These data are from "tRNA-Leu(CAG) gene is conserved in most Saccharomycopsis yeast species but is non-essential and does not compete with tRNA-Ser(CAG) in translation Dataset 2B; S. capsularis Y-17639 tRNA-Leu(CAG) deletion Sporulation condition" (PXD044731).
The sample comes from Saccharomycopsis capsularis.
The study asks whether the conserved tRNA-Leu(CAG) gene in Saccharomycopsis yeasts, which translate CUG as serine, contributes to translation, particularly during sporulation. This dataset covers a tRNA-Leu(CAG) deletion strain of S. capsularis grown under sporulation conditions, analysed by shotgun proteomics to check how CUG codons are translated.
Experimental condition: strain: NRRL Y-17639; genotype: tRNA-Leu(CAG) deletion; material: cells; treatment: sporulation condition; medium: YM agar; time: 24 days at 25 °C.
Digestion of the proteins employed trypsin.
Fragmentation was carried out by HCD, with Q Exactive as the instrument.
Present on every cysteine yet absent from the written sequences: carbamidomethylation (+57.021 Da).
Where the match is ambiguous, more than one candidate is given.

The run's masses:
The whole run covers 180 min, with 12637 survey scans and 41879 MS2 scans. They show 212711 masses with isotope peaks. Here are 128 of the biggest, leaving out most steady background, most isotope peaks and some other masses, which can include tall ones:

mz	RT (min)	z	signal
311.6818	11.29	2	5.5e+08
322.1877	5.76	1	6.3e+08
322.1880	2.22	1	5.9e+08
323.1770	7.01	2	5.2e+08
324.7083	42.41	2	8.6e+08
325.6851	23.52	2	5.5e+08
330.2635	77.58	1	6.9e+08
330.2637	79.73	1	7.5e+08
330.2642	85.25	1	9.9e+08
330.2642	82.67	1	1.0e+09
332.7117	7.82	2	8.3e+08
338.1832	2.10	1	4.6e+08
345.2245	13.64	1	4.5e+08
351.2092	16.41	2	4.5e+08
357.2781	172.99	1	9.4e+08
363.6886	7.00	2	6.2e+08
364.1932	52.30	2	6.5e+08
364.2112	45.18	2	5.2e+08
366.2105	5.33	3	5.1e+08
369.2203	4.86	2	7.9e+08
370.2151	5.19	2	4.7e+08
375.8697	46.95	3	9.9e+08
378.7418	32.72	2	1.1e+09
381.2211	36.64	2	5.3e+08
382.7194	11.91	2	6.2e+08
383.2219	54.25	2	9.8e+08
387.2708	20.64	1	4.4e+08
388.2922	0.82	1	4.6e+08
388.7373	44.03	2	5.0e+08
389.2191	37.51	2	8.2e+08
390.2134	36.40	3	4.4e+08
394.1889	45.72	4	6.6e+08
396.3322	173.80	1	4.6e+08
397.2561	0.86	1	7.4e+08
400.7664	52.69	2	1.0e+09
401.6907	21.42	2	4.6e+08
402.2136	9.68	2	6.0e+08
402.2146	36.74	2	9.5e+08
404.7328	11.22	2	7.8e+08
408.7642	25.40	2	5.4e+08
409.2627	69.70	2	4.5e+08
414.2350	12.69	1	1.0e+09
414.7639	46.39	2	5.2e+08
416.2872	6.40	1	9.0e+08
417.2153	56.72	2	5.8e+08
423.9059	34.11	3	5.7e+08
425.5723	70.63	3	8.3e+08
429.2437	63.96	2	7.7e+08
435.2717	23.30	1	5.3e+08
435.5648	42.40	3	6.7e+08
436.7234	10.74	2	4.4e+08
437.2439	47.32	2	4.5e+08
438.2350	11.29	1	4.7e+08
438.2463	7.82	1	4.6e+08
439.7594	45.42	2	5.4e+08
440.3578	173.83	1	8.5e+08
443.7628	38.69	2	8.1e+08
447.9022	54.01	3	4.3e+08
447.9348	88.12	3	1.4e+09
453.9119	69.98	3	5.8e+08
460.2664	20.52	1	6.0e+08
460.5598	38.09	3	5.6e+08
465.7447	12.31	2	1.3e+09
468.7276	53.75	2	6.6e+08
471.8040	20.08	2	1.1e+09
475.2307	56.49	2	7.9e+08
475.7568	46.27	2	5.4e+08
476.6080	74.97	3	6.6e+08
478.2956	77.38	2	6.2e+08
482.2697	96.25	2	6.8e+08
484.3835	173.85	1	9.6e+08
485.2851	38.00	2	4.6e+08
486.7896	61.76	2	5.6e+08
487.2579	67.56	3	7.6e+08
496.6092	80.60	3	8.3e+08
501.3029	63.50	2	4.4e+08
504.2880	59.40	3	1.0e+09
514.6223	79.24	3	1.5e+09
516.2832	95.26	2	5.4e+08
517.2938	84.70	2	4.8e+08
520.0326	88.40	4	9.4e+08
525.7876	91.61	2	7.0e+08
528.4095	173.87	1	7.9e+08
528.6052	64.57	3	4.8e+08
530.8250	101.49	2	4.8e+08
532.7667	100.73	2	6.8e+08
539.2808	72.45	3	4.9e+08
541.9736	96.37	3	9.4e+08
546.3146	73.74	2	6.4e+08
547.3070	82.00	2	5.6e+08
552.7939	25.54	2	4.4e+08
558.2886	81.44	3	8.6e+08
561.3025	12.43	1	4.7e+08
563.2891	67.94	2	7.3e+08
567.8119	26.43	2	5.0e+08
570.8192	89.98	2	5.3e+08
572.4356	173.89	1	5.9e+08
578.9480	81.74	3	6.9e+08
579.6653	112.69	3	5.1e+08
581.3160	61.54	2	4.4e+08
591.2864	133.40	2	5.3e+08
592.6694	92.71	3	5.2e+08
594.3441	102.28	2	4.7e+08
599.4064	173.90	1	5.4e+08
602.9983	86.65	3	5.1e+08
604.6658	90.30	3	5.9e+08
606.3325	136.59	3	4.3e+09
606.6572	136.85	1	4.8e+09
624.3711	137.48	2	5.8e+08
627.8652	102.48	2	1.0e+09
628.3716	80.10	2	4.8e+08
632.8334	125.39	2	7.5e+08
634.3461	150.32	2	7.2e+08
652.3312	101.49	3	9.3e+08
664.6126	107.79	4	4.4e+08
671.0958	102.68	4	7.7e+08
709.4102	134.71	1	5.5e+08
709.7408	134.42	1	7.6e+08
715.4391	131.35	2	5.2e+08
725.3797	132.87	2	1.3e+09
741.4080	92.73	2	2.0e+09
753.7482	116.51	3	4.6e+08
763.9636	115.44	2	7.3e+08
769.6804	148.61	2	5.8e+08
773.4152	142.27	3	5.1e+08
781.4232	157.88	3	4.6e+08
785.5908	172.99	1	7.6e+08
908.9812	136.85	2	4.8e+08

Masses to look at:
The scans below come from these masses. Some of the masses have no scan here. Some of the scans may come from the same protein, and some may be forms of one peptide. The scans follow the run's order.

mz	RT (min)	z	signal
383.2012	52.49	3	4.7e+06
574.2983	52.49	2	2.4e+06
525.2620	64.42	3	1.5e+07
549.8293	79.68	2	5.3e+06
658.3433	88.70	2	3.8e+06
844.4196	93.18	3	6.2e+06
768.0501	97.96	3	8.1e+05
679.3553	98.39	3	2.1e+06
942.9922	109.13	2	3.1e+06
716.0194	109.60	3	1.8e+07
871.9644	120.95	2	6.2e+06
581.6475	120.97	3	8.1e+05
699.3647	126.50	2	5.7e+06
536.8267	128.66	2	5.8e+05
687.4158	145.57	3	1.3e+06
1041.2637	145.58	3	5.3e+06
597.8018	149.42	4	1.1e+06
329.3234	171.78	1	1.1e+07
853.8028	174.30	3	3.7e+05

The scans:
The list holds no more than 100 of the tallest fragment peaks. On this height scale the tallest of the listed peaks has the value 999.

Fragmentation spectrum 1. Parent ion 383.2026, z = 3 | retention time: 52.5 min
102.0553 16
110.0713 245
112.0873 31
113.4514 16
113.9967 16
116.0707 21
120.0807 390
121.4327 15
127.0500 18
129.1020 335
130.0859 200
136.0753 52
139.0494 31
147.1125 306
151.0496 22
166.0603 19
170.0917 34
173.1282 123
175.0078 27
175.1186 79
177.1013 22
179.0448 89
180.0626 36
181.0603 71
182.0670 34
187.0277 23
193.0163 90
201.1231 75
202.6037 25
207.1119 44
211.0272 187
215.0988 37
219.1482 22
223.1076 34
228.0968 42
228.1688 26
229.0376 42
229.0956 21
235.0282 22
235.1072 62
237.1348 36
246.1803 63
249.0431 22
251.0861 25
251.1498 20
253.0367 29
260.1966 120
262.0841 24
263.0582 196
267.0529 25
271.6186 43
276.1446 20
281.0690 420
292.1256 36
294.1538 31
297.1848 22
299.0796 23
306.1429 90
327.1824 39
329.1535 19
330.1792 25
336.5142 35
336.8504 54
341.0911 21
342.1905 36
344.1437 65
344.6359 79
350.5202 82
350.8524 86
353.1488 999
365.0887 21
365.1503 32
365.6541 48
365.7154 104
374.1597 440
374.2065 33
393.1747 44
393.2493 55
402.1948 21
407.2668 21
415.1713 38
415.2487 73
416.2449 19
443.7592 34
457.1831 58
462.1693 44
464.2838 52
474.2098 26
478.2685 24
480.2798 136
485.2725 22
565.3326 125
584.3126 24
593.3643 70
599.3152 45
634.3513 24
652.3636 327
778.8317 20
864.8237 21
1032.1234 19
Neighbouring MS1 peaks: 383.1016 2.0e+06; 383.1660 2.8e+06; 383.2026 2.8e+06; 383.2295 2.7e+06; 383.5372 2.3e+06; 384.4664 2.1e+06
What each peak is: 147.1125 y1+; 246.1803 y2+; 393.2493 y3+; 480.2798 y4+; 593.3643 y5+; 297.1848 y5++; 365.7154 y6++; 415.2487 y7++; 443.7592 y8++; 262.0841 b2+; 129.1020 y1-H2O+; 130.0859 y1-NH3+; 228.1688 y2-H2O+; 294.1538 internal-GVH; 110.0713 imm(H); 120.0807 imm(F)
Candidate sequences:
* NM[Oxidation]GVHISFVK, 0.99
From: ADP-ribosylation factor GTPase-activating protein (DASC09_037940, A0AAV5QP69, Saccharomycopsis crataegensis)

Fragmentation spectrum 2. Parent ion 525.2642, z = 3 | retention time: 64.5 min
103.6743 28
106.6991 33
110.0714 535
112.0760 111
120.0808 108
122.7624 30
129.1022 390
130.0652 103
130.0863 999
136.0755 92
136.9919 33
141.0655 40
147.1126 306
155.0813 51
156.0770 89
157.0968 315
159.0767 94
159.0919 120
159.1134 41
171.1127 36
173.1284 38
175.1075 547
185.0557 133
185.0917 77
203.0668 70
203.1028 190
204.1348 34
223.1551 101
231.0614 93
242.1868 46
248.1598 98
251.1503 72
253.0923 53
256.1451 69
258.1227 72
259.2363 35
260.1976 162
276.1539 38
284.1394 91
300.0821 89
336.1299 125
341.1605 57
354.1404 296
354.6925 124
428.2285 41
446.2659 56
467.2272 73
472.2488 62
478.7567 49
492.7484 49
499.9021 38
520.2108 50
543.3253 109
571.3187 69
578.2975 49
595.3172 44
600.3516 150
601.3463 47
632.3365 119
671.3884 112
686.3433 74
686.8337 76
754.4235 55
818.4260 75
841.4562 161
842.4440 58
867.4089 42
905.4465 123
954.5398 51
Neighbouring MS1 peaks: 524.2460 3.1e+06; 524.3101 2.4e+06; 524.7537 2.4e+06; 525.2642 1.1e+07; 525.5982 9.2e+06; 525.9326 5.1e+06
What each peak is: 147.1126 y1+; 260.1976 y2+; 543.3253 y4+; 600.3516 y5+; 671.3884 y6+; 818.4260 y7+; 905.4465 y8+; 578.2975 y10++; 686.3433 y12++; 129.1022 y1-H2O+; 130.0863 y1-NH3+; 242.1868 y2-H2O+; 754.4235 y7-CH4SO+; 841.4562 y8-CH4SO+; 954.5398 y9-CH4SO+; 173.1284 a2+; 336.1299 internal-TDH-H2O; 341.1605 internal-GPW; 354.1404 internal-TDH; 467.2272 internal-TDHI; 110.0714 imm(H); 159.0919 imm(W)
Candidate sequences:
* VTTDHISM[Oxidation]AGPWLK with an M+2 precursor, 0.99
From: Aconitate hydratase, mitochondrial (DASC09_030410, A0AAV5QMB7, Saccharomycopsis crataegensis)

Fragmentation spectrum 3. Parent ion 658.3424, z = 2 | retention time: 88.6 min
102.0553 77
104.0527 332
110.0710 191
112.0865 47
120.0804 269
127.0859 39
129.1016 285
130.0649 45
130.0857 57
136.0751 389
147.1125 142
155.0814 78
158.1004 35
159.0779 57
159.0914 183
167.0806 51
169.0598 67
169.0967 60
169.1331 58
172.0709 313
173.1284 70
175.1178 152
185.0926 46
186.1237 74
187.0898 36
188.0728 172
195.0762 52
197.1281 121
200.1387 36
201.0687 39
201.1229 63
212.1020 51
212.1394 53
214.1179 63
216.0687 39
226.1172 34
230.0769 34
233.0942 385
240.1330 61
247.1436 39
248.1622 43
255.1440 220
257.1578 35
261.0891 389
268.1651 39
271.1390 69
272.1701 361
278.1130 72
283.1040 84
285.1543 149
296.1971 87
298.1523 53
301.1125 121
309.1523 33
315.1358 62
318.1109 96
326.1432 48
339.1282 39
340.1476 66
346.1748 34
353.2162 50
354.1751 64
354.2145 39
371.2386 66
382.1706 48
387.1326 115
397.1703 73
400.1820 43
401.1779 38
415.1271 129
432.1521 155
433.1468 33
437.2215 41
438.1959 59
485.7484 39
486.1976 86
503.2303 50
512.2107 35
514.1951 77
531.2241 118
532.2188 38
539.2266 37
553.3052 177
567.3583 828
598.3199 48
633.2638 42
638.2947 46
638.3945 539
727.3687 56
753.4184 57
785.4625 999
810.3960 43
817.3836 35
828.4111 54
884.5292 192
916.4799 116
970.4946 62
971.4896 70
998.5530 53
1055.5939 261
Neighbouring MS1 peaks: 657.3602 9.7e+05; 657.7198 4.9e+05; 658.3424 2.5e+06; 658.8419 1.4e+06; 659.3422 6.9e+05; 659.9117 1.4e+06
What each peak is: 175.1178 y1+; 272.1701 y2+; 371.2386 y3+; 567.3583 y5+; 638.3945 y6+; 785.4625 y7+; 884.5292 y8+; 1055.5939 y10+; 261.0891 b2+; 318.1109 b3+; 432.1521 b4+; 531.2241 b5+; 255.1440 y2-NH3+; 354.2145 y3-NH3+; 415.1271 b4-NH3+; 514.1951 b5-NH3+; 233.0942 a2+; 169.0967 internal-AP; 169.1331 internal-PV-CO; 172.0709 internal-GN; 186.1237 internal-NV-CO; 197.1281 internal-PV; 214.1179 internal-NV; 247.1436 internal-VF; 268.1651 internal-APV; 271.1390 internal-GNV; 283.1040 internal-EGN-H2O; 296.1971 internal-PVV; 301.1125 internal-EGN; 400.1820 internal-EGNV; 102.0553 imm(E); 104.0527 imm(M); 112.0865 imm(R-NH3); 120.0804 imm(F)
Candidate sequences:
* MEGNVFAPVVPR, 0.99
From: non-chaperonin molecular chaperone ATPase (DASC09_016830, A0AAV5QHV0, Saccharomycopsis crataegensis)

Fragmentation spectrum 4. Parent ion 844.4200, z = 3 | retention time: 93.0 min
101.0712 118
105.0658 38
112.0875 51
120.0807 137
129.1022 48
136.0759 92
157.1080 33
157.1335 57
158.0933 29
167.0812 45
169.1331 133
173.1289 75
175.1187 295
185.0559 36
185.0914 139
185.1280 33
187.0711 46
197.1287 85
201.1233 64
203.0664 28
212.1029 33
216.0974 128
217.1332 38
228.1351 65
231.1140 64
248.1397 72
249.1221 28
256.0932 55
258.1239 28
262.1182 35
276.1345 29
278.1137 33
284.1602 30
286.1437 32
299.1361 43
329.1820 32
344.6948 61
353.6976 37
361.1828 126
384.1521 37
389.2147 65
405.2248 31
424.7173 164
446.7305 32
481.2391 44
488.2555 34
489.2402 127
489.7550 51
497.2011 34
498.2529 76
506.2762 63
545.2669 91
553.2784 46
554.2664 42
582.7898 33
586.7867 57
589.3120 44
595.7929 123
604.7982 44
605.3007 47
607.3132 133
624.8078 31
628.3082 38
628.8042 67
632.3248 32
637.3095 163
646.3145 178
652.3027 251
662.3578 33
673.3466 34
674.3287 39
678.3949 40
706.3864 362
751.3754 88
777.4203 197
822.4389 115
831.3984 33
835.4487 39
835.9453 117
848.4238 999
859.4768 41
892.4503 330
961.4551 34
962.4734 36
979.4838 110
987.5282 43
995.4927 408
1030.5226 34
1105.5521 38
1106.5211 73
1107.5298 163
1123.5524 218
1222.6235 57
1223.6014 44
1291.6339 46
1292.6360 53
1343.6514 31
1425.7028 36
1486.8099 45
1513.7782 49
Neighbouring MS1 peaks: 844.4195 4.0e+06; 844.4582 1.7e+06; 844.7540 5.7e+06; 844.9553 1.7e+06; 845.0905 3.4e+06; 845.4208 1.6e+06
What each peak is: 175.1187 y1+; 361.1828 y3+; 489.2402 y4+; 652.3027 y5+; 751.3754 y6+; 848.4238 y7+; 424.7173 y7++; 995.4927 y8+; 498.2529 y8++; 1123.5524 y9+; 1222.6235 y10+; 405.2248 b3+; 506.2762 b4+; 607.3132 b5+; 706.3864 b6+; 353.6976 b6++; 777.4203 b7+; 389.2147 b7++; 892.4503 b8+; 446.7305 b8++; 979.4838 b9+; 1107.5298 b10+; 554.2664 b10++; 604.7982 b11++; 157.1080 y1-H2O+; 158.0933 y1-NH3+; 831.3984 y7-NH3+; 1105.5521 y9-H2O+; 1106.5211 y9-NH3+; 553.2784 y9-H2O++; 488.2555 b4-H2O+; 589.3120 b5-H2O+; 344.6948 b6-H2O++; 481.2391 b9-H2O++; 545.2669 b10-H2O++; 595.7929 b11-H2O++; 1291.6339 b12-H2O+; 646.3145 b12-H2O++; 678.3949 a6+; 169.1331 internal-PV-CO; 173.1289 internal-TV-CO; 185.0559 internal-DS-H2O; 187.0711 internal-AD; 197.1287 internal-PV; 201.1233 internal-TV; 203.0664 internal-DS; 216.0974 internal-SQ; 228.1351 internal-VQ; 231.1140 internal-TF-H2O; 248.1397 internal-QF-CO; 249.1221 internal-TF; 276.1345 internal-QF; 329.1820 internal-TVQ; 101.0712 imm(Q); 112.0875 imm(R-NH3); 120.0807 imm(F); 136.0759 imm(Y); 605.3007 b11++ isotope; 1292.6360 b12-H2O+ isotope
Candidate sequences:
* RTFTTVADSQTTVQFPVYQGER, 0.99
From: non-chaperonin molecular chaperone ATPase (DASC09_016830, A0AAV5QHV0, Saccharomycopsis crataegensis)

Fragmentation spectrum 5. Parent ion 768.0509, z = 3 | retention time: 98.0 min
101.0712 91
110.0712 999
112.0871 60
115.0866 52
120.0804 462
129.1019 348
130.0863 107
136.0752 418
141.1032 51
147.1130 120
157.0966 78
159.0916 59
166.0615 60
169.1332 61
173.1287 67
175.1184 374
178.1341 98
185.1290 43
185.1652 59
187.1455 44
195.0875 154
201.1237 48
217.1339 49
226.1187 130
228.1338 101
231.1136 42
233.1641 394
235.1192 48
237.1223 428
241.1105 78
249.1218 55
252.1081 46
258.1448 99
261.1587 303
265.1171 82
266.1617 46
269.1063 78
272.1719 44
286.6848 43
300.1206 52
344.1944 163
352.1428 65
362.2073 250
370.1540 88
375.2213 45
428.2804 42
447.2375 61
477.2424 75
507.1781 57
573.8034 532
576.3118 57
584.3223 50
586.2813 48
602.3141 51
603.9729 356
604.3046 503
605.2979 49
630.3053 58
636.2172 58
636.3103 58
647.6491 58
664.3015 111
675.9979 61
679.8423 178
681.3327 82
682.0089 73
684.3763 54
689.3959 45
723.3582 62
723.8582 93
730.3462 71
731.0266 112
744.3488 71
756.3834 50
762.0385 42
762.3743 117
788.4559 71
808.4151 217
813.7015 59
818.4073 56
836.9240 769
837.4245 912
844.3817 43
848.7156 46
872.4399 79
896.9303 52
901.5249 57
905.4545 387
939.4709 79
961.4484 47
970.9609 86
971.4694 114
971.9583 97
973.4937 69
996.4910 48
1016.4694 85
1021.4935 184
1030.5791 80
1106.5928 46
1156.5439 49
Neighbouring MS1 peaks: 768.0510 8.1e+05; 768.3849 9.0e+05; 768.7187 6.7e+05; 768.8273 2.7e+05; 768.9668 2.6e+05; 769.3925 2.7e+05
What each peak is: 175.1184 y1+; 286.6848 y4++; 573.8034 y9++; 679.8423 y11++; 723.3582 y12++; 808.4151 y14++; 836.9240 y15++; 905.4545 y16++; 970.9609 y17++; 647.6491 y17+++; 1021.4935 y18++; 681.3327 y18+++; 261.1587 b2+; 362.2073 b3+; 630.3053 b5+; 744.3488 b7+; 1156.5439 b11+; 684.3763 y5-NH3+; 896.9303 y16-NH3++; 344.1944 b3-H2O+; 233.1641 a2+; 602.3141 a5+; 762.0385 precursor-H2O+++; 762.3743 precursor-NH3+++; 173.1287 internal-LS-CO; 195.0875 internal-HG; 201.1237 internal-LS; 228.1338 internal-LN; 231.1136 internal-FT-H2O; 241.1105 internal-MH-CO; 249.1218 internal-FT; 252.1081 internal-HGG; 258.1448 internal-GLS; 269.1063 internal-MH; 300.1206 internal-SPD; 352.1428 internal-TMH-H2O; 370.1540 internal-TMH; 101.0712 imm(Q); 110.0712 imm(H); 112.0871 imm(R-NH3); 120.0804 imm(F); 723.8582 y12++ isotope; 837.4245 y15++ isotope; 971.4694 y17++ isotope
Candidate sequences:
* IFTMHGGLSPDLNSMEQIRR, 0.99
From: Serine/threonine-protein phosphatase (DASC09_003850, A0AAV5QF20, Saccharomycopsis crataegensis)

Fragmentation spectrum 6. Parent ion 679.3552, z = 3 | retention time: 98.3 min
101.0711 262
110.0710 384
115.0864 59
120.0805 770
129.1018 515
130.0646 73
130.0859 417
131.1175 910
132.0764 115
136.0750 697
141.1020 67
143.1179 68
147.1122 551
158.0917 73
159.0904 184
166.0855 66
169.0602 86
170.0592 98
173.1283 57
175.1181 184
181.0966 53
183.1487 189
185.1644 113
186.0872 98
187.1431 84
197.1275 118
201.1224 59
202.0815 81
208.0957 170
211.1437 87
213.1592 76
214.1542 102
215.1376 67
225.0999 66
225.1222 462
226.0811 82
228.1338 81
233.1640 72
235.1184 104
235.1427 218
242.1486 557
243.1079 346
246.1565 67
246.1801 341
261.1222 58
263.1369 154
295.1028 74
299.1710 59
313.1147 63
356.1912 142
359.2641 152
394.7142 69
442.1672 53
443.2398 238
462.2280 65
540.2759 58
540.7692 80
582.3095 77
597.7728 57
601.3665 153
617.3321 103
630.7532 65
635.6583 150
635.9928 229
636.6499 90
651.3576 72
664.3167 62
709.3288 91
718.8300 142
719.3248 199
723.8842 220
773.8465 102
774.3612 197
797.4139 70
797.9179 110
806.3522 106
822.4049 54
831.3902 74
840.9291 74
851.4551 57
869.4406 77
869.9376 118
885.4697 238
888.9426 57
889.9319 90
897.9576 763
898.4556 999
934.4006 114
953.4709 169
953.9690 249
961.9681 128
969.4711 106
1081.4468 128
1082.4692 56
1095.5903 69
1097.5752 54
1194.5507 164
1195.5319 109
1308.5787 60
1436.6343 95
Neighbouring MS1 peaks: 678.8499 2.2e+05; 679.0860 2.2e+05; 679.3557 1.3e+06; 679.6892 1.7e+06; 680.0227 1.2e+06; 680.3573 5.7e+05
What each peak is: 147.1122 y1+; 246.1801 y2+; 359.2641 y3+; 601.3665 y5+; 723.8842 y12++; 797.4139 y13++; 840.9291 y14++; 869.4406 y15++; 897.9576 y16++; 242.1486 b2+; 299.1710 b3+; 356.1912 b4+; 129.1018 y1-H2O+; 130.0859 y1-NH3+; 888.9426 y16-H2O++; 953.4709 y17-NH3++; 225.1222 b2-NH3+; 214.1542 a2+; 202.0815 internal-GGS; 243.1079 internal-QGG; 101.0711 imm(Q); 120.0805 imm(F); 797.9179 y13++ isotope; 869.9376 y15++ isotope; 898.4556 y16++ isotope; 953.9690 y17-NH3++ isotope
Candidate sequences:
* IQGGSFGNREEFINQLVK, 0.99
From: Ribosomal 60S subunit protein L7A (DASC09_000330, A0AAV5QD89, Saccharomycopsis crataegensis)

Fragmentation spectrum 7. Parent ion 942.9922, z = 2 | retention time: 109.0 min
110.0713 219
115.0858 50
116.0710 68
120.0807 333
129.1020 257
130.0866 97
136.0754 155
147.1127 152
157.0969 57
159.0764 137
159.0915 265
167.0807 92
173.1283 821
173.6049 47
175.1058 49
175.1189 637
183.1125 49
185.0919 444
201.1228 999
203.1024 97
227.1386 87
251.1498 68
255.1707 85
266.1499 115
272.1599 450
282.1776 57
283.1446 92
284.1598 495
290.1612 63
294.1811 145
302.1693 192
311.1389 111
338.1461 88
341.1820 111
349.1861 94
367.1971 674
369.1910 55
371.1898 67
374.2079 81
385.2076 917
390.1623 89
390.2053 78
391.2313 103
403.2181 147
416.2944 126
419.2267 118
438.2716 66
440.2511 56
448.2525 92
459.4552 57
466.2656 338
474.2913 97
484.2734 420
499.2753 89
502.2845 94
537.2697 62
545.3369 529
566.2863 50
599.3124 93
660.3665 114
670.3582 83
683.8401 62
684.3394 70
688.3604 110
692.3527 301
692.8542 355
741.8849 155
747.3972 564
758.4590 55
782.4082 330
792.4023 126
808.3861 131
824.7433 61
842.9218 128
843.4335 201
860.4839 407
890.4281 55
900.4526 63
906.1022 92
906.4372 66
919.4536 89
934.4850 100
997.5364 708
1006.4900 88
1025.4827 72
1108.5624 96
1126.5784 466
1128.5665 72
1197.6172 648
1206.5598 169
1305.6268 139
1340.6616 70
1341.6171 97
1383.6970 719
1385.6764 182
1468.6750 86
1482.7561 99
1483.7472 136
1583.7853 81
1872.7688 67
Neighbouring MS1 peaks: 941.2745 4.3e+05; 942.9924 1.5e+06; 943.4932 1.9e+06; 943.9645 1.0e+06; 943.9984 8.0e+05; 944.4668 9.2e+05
What each peak is: no assignments
Candidate sequences: none found

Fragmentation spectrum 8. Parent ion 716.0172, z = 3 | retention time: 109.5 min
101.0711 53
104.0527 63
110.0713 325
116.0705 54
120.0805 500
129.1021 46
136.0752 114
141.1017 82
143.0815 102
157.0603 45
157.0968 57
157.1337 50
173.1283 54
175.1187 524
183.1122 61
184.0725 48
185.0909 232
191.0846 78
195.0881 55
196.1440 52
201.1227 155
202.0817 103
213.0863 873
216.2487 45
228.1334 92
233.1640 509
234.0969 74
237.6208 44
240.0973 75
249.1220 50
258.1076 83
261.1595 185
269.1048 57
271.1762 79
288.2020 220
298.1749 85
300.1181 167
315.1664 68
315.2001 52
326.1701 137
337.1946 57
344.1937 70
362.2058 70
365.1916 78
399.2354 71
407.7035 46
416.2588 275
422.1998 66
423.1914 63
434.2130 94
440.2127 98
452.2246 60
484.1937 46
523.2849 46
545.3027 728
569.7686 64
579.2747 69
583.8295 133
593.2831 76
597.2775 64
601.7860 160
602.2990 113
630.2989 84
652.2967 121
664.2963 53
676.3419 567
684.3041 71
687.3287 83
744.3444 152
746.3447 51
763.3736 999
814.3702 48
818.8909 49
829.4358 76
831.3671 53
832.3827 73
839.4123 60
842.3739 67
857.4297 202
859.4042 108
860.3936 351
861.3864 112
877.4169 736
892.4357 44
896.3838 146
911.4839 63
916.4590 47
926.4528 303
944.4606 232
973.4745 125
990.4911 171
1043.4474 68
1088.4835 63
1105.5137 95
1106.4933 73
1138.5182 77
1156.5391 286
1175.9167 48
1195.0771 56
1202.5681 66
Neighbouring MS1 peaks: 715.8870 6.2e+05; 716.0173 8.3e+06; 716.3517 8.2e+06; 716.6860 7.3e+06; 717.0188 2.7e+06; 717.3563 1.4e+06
Against scan 5, the neutral mass is about 156.10 Da lighter. Shared peaks include that scan's b2+, b3+, b5+, b7+, b11+ and y1+. Moved by the same mass, divided by the ion's charge: scan 5's y11++ to 601.7860 (y10++ here).
What each peak is: 175.1187 y1+; 288.2020 y2+; 416.2588 y3+; 545.3027 y4+; 676.3419 y5+; 763.3736 y6+; 877.4169 y7+; 990.4911 y8+; 1105.5137 y9+; 1202.5681 y10+; 601.7860 y10++; 261.1595 b2+; 362.2058 b3+; 630.2989 b5+; 687.3287 b6+; 744.3444 b7+; 857.4297 b8+; 944.4606 b9+; 1156.5391 b11+; 271.1762 y2-NH3+; 399.2354 y3-NH3+; 746.3447 y6-NH3+; 859.4042 y7-H2O+; 860.3936 y7-NH3+; 973.4745 y8-NH3+; 593.2831 y10-NH3++; 818.8909 y15-NH3++; 344.1937 b3-H2O+; 839.4123 b8-H2O+; 926.4528 b9-H2O+; 1138.5182 b11-H2O+; 569.7686 b11-H2O++; 233.1640 a2+; 829.4358 a8+; 157.0968 internal-SP-CO; 173.1283 internal-LS-CO; 183.1122 internal-LS-H2O; 184.0725 internal-NS-H2O; 185.0909 internal-SP; 195.0881 internal-HG; 201.1227 internal-LS; 202.0817 internal-NS; 213.0863 internal-PD; 228.1334 internal-LN; 240.0973 internal-EQ-H2O; 249.1220 internal-FT; 258.1076 internal-EQ; 269.1048 internal-MH; 298.1749 internal-LSP; 300.1181 internal-SPD; 315.1664 internal-LNS; 326.1701 internal-PDL; 365.1916 internal-HGGL; 440.2127 internal-PDLN; 101.0711 imm(Q); 104.0527 imm(M); 110.0713 imm(H); 120.0805 imm(F)
Candidate sequences:
* IFTMHGGLSPDLNSMEQIR, 0.99
From: Serine/threonine-protein phosphatase (DASC09_003850, A0AAV5QF20, Saccharomycopsis crataegensis)

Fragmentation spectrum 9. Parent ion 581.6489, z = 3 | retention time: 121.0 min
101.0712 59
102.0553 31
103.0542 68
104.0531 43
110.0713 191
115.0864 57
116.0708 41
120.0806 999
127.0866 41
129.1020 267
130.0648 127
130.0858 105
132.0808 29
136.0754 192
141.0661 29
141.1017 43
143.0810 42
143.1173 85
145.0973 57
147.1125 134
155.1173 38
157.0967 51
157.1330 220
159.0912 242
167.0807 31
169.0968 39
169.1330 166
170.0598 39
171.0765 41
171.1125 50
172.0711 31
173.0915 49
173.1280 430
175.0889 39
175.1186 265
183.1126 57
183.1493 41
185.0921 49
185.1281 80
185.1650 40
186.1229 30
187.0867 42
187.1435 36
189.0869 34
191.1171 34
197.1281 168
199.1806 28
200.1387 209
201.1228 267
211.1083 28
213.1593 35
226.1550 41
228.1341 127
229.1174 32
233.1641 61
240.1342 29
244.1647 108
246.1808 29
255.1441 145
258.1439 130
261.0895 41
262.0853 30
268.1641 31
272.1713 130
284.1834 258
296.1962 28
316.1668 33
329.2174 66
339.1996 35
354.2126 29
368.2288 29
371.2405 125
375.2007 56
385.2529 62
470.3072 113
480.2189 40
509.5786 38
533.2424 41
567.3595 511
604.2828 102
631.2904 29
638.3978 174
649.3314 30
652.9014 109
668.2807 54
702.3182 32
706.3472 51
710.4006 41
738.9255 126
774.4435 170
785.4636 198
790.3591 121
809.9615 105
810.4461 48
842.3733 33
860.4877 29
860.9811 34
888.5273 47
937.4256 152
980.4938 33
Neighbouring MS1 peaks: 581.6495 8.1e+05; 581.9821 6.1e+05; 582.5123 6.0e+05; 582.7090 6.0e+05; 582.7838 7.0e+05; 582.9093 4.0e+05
Relative to scan 3, the neutral mass is about 427.25 Da heavier. The peaks in common include that scan's y1+, y2+, y3+, y5+, y6+ and y7+.
What each peak is: 175.1186 y1+; 272.1713 y2+; 371.2405 y3+; 186.1229 y3++; 470.3072 y4+; 567.3595 y5+; 284.1834 y5++; 638.3978 y6+; 785.4636 y7+; 201.1228 b2+; 258.1439 b3+; 255.1441 y2-NH3+; 354.2126 y3-NH3+; 649.3314 y12-H2O++; 183.1126 b2-H2O+; 240.1342 b3-H2O+; 339.1996 b4-H2O+; 842.3733 b9-NH3+; 173.1280 a2+; 129.1020 internal-GV-CO; 141.1017 internal-AP-CO; 143.1173 internal-LG-CO; 157.0967 internal-GV; 169.0968 internal-AP; 169.1330 internal-PV-CO; 171.1125 internal-LG; 172.0711 internal-GN; 197.1281 internal-PV; 228.1341 internal-GVA; 261.0895 internal-ME; 268.1641 internal-APV; 296.1962 internal-PVV; 316.1668 internal-FAP; 102.0553 imm(E); 104.0531 imm(M); 120.0806 imm(F)
Candidate sequences:
* SLGVAMEGNVFAPVVPR, 0.99
From: non-chaperonin molecular chaperone ATPase (DASC09_016830, A0AAV5QHV0, Saccharomycopsis crataegensis)

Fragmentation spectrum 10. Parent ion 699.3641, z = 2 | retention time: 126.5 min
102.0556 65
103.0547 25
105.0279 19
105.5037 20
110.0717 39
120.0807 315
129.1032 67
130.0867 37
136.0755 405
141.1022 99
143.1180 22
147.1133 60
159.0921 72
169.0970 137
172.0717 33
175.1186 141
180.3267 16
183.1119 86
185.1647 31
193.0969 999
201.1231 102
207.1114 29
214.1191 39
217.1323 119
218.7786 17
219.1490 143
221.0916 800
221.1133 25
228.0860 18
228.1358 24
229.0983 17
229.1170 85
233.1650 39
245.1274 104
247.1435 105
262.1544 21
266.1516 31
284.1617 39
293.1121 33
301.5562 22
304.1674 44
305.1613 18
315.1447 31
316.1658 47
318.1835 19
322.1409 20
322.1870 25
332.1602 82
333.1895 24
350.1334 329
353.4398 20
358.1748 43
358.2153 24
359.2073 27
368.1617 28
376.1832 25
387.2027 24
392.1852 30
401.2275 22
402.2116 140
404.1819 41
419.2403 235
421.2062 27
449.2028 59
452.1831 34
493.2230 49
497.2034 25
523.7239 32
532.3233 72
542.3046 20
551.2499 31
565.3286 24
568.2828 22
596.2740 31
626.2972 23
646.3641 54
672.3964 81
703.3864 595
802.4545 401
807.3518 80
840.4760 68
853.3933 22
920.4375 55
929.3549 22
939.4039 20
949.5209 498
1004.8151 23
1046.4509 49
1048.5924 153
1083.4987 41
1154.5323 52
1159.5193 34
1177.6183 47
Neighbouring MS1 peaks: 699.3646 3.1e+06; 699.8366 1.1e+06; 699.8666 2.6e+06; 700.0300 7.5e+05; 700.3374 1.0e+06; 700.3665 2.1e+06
What each peak is: 175.1186 y1+; 322.1870 y2+; 419.2403 y3+; 532.3233 y4+; 646.3641 y5+; 703.3864 y6+; 802.4545 y7+; 949.5209 y8+; 1048.5924 y9+; 221.0916 b2+; 350.1334 b3+; 449.2028 b4+; 596.2740 b5+; 305.1613 y2-NH3+; 401.2275 y3-H2O+; 402.2116 y3-NH3+; 193.0969 a2+; 322.1409 a3+; 421.2062 a4+; 172.0717 internal-GN; 201.1231 internal-EV-CO; 217.1323 internal-PF-CO; 219.1490 internal-VF-CO; 228.1358 internal-NL; 229.1170 internal-EV; 245.1274 internal-PF; 247.1435 internal-VF; 293.1121 internal-YE; 304.1674 internal-FVG; 358.1748 internal-EVF-H2O; 376.1832 internal-EVF; 102.0556 imm(E); 120.0807 imm(F); 136.0755 imm(Y)
Candidate sequences:
* GYEVFVGNLPFR, 0.99
From: Single-stranded telomeric DNA-binding/mRNA-binding protein (DASC09_001620, A0AAV5QDX4, Saccharomycopsis crataegensis)

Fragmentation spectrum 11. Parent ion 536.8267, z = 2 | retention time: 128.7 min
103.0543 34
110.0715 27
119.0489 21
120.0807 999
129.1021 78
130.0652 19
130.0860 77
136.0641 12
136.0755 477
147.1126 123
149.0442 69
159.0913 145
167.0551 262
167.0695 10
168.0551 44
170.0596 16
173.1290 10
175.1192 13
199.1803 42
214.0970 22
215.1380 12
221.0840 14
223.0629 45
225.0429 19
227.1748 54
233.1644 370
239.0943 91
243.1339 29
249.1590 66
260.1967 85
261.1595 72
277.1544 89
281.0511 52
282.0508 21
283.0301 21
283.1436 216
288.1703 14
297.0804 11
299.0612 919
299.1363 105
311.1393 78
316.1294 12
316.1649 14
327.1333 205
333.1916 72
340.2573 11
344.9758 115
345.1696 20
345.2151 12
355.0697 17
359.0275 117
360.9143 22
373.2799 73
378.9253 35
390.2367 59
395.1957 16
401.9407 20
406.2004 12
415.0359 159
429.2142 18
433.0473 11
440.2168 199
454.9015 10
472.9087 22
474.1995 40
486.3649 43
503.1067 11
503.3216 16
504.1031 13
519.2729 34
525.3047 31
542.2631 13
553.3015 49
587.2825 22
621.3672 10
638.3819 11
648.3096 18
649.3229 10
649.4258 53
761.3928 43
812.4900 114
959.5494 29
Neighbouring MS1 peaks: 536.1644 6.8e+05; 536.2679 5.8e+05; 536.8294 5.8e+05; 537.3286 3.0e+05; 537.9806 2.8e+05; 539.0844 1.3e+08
What each peak is: 147.1126 y1+; 260.1967 y2+; 373.2799 y3+; 486.3649 y4+; 649.4258 y5+; 812.4900 y6+; 959.5494 y7+; 261.1595 b2+; 587.2825 b4+; 129.1021 y1-H2O+; 130.0860 y1-NH3+; 233.1644 a2+; 340.2573 internal-LLL; 390.2367 internal-YLL; 440.2168 internal-YYL; 474.1995 internal-FYY; 503.3216 internal-YLLL; 553.3015 internal-YYLL; 120.0807 imm(F); 136.0755 imm(Y)
Candidate sequences:
* LFYYLLLK, 0.98
From: non-specific serine/threonine protein kinase (DASC09_005280, A0AAV5QEM6, Saccharomycopsis crataegensis)

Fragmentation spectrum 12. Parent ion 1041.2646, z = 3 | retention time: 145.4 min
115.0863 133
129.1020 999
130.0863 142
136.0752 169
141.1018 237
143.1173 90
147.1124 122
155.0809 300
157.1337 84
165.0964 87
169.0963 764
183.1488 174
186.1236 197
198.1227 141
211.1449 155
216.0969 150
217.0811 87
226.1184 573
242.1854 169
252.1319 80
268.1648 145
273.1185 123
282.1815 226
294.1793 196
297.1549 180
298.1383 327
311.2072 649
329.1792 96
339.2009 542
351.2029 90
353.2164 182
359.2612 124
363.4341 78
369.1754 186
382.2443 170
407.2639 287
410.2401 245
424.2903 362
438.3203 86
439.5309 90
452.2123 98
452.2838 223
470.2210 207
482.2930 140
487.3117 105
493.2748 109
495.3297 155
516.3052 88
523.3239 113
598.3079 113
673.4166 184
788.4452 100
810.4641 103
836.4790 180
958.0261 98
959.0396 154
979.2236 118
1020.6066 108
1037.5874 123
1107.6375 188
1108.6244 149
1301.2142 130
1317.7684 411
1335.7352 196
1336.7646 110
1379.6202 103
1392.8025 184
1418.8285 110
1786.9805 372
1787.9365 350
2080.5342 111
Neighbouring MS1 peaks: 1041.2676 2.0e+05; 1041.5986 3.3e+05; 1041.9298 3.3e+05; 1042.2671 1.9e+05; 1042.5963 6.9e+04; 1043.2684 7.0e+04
What each peak is: 147.1124 y1+; 359.2612 y3+; 487.3117 y4+; 673.4166 y6+; 836.4790 y7+; 1020.6066 y9+; 1107.6375 y10+; 1317.7684 y12+; 1418.8285 y13+; 1786.9805 y17+; 958.0261 y18++; 1335.7352 y26++; 268.1648 b3+; 339.2009 b4+; 452.2838 b5+; 523.3239 b6+; 129.1020 y1-H2O+; 130.0863 y1-NH3+; 410.2401 y7-NH3++; 143.1173 a2+; 311.2072 a4+; 424.2903 a5+; 495.3297 a6+; 226.1184 internal-GPA; 273.1185 internal-TGN; 282.1815 internal-PAL; 298.1383 internal-PAE; 329.1792 internal-SQL; 353.2164 internal-PALA; 369.1754 internal-PAEA; 470.2210 internal-PAEAT; 482.2930 internal-PLSAL; 136.0752 imm(Y)
Candidate sequences:
* IGPALATGNTVVLKPAEATPLSALYVSQLVK, 0.90
From: Aldehyde dehydrogenase (NAD(P)(+)) (DASC09_052760, A0AAV5QTT3, Saccharomycopsis crataegensis)

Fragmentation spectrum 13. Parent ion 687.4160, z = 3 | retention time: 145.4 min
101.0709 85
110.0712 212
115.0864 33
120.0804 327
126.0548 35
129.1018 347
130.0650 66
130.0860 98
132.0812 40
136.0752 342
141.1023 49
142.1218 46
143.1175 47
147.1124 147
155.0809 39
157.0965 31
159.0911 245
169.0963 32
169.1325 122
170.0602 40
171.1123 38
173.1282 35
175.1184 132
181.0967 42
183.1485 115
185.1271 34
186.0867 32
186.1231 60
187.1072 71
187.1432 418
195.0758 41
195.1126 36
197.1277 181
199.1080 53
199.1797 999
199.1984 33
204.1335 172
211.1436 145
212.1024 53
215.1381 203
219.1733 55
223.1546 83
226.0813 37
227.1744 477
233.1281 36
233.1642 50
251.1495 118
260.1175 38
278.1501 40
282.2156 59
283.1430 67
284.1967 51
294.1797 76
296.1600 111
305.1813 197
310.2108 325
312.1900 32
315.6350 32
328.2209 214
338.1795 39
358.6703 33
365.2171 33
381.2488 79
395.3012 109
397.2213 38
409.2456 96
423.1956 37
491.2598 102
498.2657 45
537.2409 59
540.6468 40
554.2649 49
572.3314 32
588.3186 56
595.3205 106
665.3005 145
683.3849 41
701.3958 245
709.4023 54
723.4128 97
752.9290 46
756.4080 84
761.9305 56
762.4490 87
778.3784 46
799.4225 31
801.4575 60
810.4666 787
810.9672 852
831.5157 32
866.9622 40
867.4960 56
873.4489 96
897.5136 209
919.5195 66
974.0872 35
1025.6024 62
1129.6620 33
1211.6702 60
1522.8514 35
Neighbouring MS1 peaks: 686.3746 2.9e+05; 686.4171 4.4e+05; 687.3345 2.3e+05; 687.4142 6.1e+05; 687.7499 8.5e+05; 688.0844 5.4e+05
What each peak is: no assignments
Candidate sequences: unassigned

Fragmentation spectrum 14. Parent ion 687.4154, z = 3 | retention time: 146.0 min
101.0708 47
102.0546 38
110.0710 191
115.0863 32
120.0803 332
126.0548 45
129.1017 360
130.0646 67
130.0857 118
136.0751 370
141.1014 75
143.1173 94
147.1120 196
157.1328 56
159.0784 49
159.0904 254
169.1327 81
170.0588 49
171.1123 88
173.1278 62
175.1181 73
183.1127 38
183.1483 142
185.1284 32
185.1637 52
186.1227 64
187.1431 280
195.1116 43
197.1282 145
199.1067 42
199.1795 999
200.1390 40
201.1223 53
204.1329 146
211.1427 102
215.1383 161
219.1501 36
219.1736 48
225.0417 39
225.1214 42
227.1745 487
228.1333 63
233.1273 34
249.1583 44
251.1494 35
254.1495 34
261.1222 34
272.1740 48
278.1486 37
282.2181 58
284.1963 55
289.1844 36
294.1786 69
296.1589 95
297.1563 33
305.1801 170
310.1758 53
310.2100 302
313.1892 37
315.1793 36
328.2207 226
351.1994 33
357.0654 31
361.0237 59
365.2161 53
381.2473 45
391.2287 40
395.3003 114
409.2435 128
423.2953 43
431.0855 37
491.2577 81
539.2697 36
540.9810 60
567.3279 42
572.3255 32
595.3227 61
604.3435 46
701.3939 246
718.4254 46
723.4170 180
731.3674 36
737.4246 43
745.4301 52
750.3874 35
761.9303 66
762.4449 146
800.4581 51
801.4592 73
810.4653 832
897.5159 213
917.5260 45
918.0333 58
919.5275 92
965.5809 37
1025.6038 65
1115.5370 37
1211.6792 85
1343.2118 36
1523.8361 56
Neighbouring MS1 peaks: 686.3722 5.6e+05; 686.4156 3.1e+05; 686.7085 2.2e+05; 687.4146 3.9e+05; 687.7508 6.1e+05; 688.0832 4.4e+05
What each peak is: no assignments
Candidate sequences: no peptide assigned

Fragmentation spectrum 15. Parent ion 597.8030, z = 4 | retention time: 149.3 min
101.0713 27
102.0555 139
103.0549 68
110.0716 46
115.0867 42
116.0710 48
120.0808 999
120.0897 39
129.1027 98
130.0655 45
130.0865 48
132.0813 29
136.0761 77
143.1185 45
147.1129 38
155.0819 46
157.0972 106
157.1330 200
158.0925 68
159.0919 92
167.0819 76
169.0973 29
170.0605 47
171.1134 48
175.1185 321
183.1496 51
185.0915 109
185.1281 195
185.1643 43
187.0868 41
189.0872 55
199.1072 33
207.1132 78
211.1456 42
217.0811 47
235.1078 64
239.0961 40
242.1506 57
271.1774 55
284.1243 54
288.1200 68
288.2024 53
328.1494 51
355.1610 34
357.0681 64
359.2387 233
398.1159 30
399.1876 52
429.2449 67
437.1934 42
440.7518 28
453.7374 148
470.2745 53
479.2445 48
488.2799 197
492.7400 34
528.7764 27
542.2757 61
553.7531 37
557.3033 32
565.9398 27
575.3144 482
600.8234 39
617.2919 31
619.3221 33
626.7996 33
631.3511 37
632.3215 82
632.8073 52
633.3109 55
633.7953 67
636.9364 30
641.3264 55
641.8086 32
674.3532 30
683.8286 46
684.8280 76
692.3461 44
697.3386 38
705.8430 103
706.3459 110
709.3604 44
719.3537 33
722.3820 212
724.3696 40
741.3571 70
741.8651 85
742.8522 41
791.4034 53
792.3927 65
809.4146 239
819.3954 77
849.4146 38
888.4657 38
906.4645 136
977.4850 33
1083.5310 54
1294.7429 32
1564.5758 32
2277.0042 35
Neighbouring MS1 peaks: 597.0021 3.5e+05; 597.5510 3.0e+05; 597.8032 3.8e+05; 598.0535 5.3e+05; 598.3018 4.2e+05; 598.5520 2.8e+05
What each peak is: 741.8651 y13++; 792.3927 y14++; 706.3459 b6+; 906.4645 b8+; 977.4850 b9+; 697.3386 y12-H2O++; 185.0915 b2-H2O+; 101.0713 imm(Q); 102.0555 imm(E); 110.0716 imm(H); 120.0808 imm(F)
Candidate sequences:
* TTDQFLVTAAFSVFEHLFDSL, 0.40
From: mRNA-binding protein (DASC09_019670, A0AAV5QJ91, Saccharomycopsis crataegensis), if the peptide is right

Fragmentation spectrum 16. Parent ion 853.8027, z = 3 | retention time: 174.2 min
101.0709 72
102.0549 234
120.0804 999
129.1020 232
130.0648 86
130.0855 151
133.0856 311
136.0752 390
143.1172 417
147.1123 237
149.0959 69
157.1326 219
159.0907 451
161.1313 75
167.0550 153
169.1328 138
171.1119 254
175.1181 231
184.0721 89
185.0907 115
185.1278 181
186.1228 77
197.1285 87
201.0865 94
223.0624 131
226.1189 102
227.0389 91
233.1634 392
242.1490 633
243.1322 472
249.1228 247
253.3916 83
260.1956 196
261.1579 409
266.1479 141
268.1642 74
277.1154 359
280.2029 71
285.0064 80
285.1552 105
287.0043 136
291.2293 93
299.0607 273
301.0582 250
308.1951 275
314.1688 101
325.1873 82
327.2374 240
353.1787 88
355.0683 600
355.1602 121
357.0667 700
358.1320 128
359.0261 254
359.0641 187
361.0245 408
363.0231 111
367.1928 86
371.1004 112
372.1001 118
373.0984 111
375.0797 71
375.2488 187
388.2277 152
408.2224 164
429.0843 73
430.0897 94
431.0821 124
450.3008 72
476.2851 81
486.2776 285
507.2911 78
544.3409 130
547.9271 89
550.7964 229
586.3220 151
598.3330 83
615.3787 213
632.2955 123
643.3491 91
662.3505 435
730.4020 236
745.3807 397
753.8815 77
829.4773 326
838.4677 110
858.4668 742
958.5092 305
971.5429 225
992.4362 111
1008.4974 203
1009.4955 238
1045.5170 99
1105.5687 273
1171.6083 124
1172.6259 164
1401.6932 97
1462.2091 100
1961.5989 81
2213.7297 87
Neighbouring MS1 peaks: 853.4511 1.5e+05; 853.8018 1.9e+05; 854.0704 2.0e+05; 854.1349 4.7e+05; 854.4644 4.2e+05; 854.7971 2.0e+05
What each peak is: 147.1123 y1+; 260.1956 y2+; 544.3409 y5+; 615.3787 y6+; 308.1951 y6++; 730.4020 y7+; 829.4773 y8+; 958.5092 y9+; 1105.5687 y10+; 171.1119 b2+; 268.1642 b3+; 129.1020 y1-H2O+; 130.0855 y1-NH3+; 1401.6932 y13-NH3+; 143.1172 a2+; 226.1189 internal-PAG; 285.1552 internal-NGI; 314.1688 internal-LEA; 355.1602 internal-PAGE; 358.1320 internal-DANG; 476.2851 internal-PPLPA; 102.0549 imm(E); 120.0804 imm(F)
Candidate sequences:
* GIPPLPAGEPVLEAIFEVDANGILK, 0.90
From: non-chaperonin molecular chaperone ATPase (DASC09_016830, A0AAV5QHV0, Saccharomycopsis crataegensis)

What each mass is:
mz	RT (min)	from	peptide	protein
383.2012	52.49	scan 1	NM[Oxidation]GVHISFVK	ADP-ribosylation factor GTPase-activating protein (A0AAV5QP69)
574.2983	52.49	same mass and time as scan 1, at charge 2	NM[Oxidation]GVHISFVK	ADP-ribosylation factor GTPase-activating protein (A0AAV5QP69)
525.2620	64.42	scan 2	VTTDHISM[Oxidation]AGPWLK with an M+2 precursor	Aconitate hydratase, mitochondrial (A0AAV5QMB7)
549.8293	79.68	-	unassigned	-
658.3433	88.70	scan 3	MEGNVFAPVVPR	non-chaperonin molecular chaperone ATPase (A0AAV5QHV0)
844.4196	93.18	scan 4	RTFTTVADSQTTVQFPVYQGER	non-chaperonin molecular chaperone ATPase (A0AAV5QHV0)
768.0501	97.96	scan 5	IFTMHGGLSPDLNSMEQIRR	Serine/threonine-protein phosphatase (A0AAV5QF20)
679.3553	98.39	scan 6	IQGGSFGNREEFINQLVK	Ribosomal 60S subunit protein L7A (A0AAV5QD89)
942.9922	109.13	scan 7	unassigned	-
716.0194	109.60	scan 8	IFTMHGGLSPDLNSMEQIR	Serine/threonine-protein phosphatase (A0AAV5QF20)
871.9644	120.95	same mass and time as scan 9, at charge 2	SLGVAMEGNVFAPVVPR	non-chaperonin molecular chaperone ATPase (A0AAV5QHV0)
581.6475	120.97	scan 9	SLGVAMEGNVFAPVVPR	non-chaperonin molecular chaperone ATPase (A0AAV5QHV0)
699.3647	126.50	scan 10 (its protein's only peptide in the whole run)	GYEVFVGNLPFR	Single-stranded telomeric DNA-binding/mRNA-binding protein (A0AAV5QDX4) (rests on one peptide)
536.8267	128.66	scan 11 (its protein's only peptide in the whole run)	LFYYLLLK	non-specific serine/threonine protein kinase (A0AAV5QEM6) (rests on one peptide)
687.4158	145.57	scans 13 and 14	unassigned	-
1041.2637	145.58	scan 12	IGPALATGNTVVLKPAEATPLSALYVSQLVK	Aldehyde dehydrogenase (NAD(P)(+)) (A0AAV5QTT3)
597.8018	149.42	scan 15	TTDQFLVTAAFSVFEHLFDSL (only a guess)	mRNA-binding protein (A0AAV5QJ91), if the peptide is right
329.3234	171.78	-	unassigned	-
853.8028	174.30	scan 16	GIPPLPAGEPVLEAIFEVDANGILK	non-chaperonin molecular chaperone ATPase (A0AAV5QHV0)

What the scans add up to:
- Scans 3, 4, 9 and 16: 4 peptides of non-chaperonin molecular chaperone ATPase (DASC09_016830, A0AAV5QHV0, Saccharomycopsis crataegensis). These scans cover residues 401-417, 427-448 and 464-488 of its 610 residues.
- Scans 5 and 8: 2 peptides of Serine/threonine-protein phosphatase (DASC09_003850, A0AAV5QF20, Saccharomycopsis crataegensis). These scans cover residues 169-188 of its 326 residues.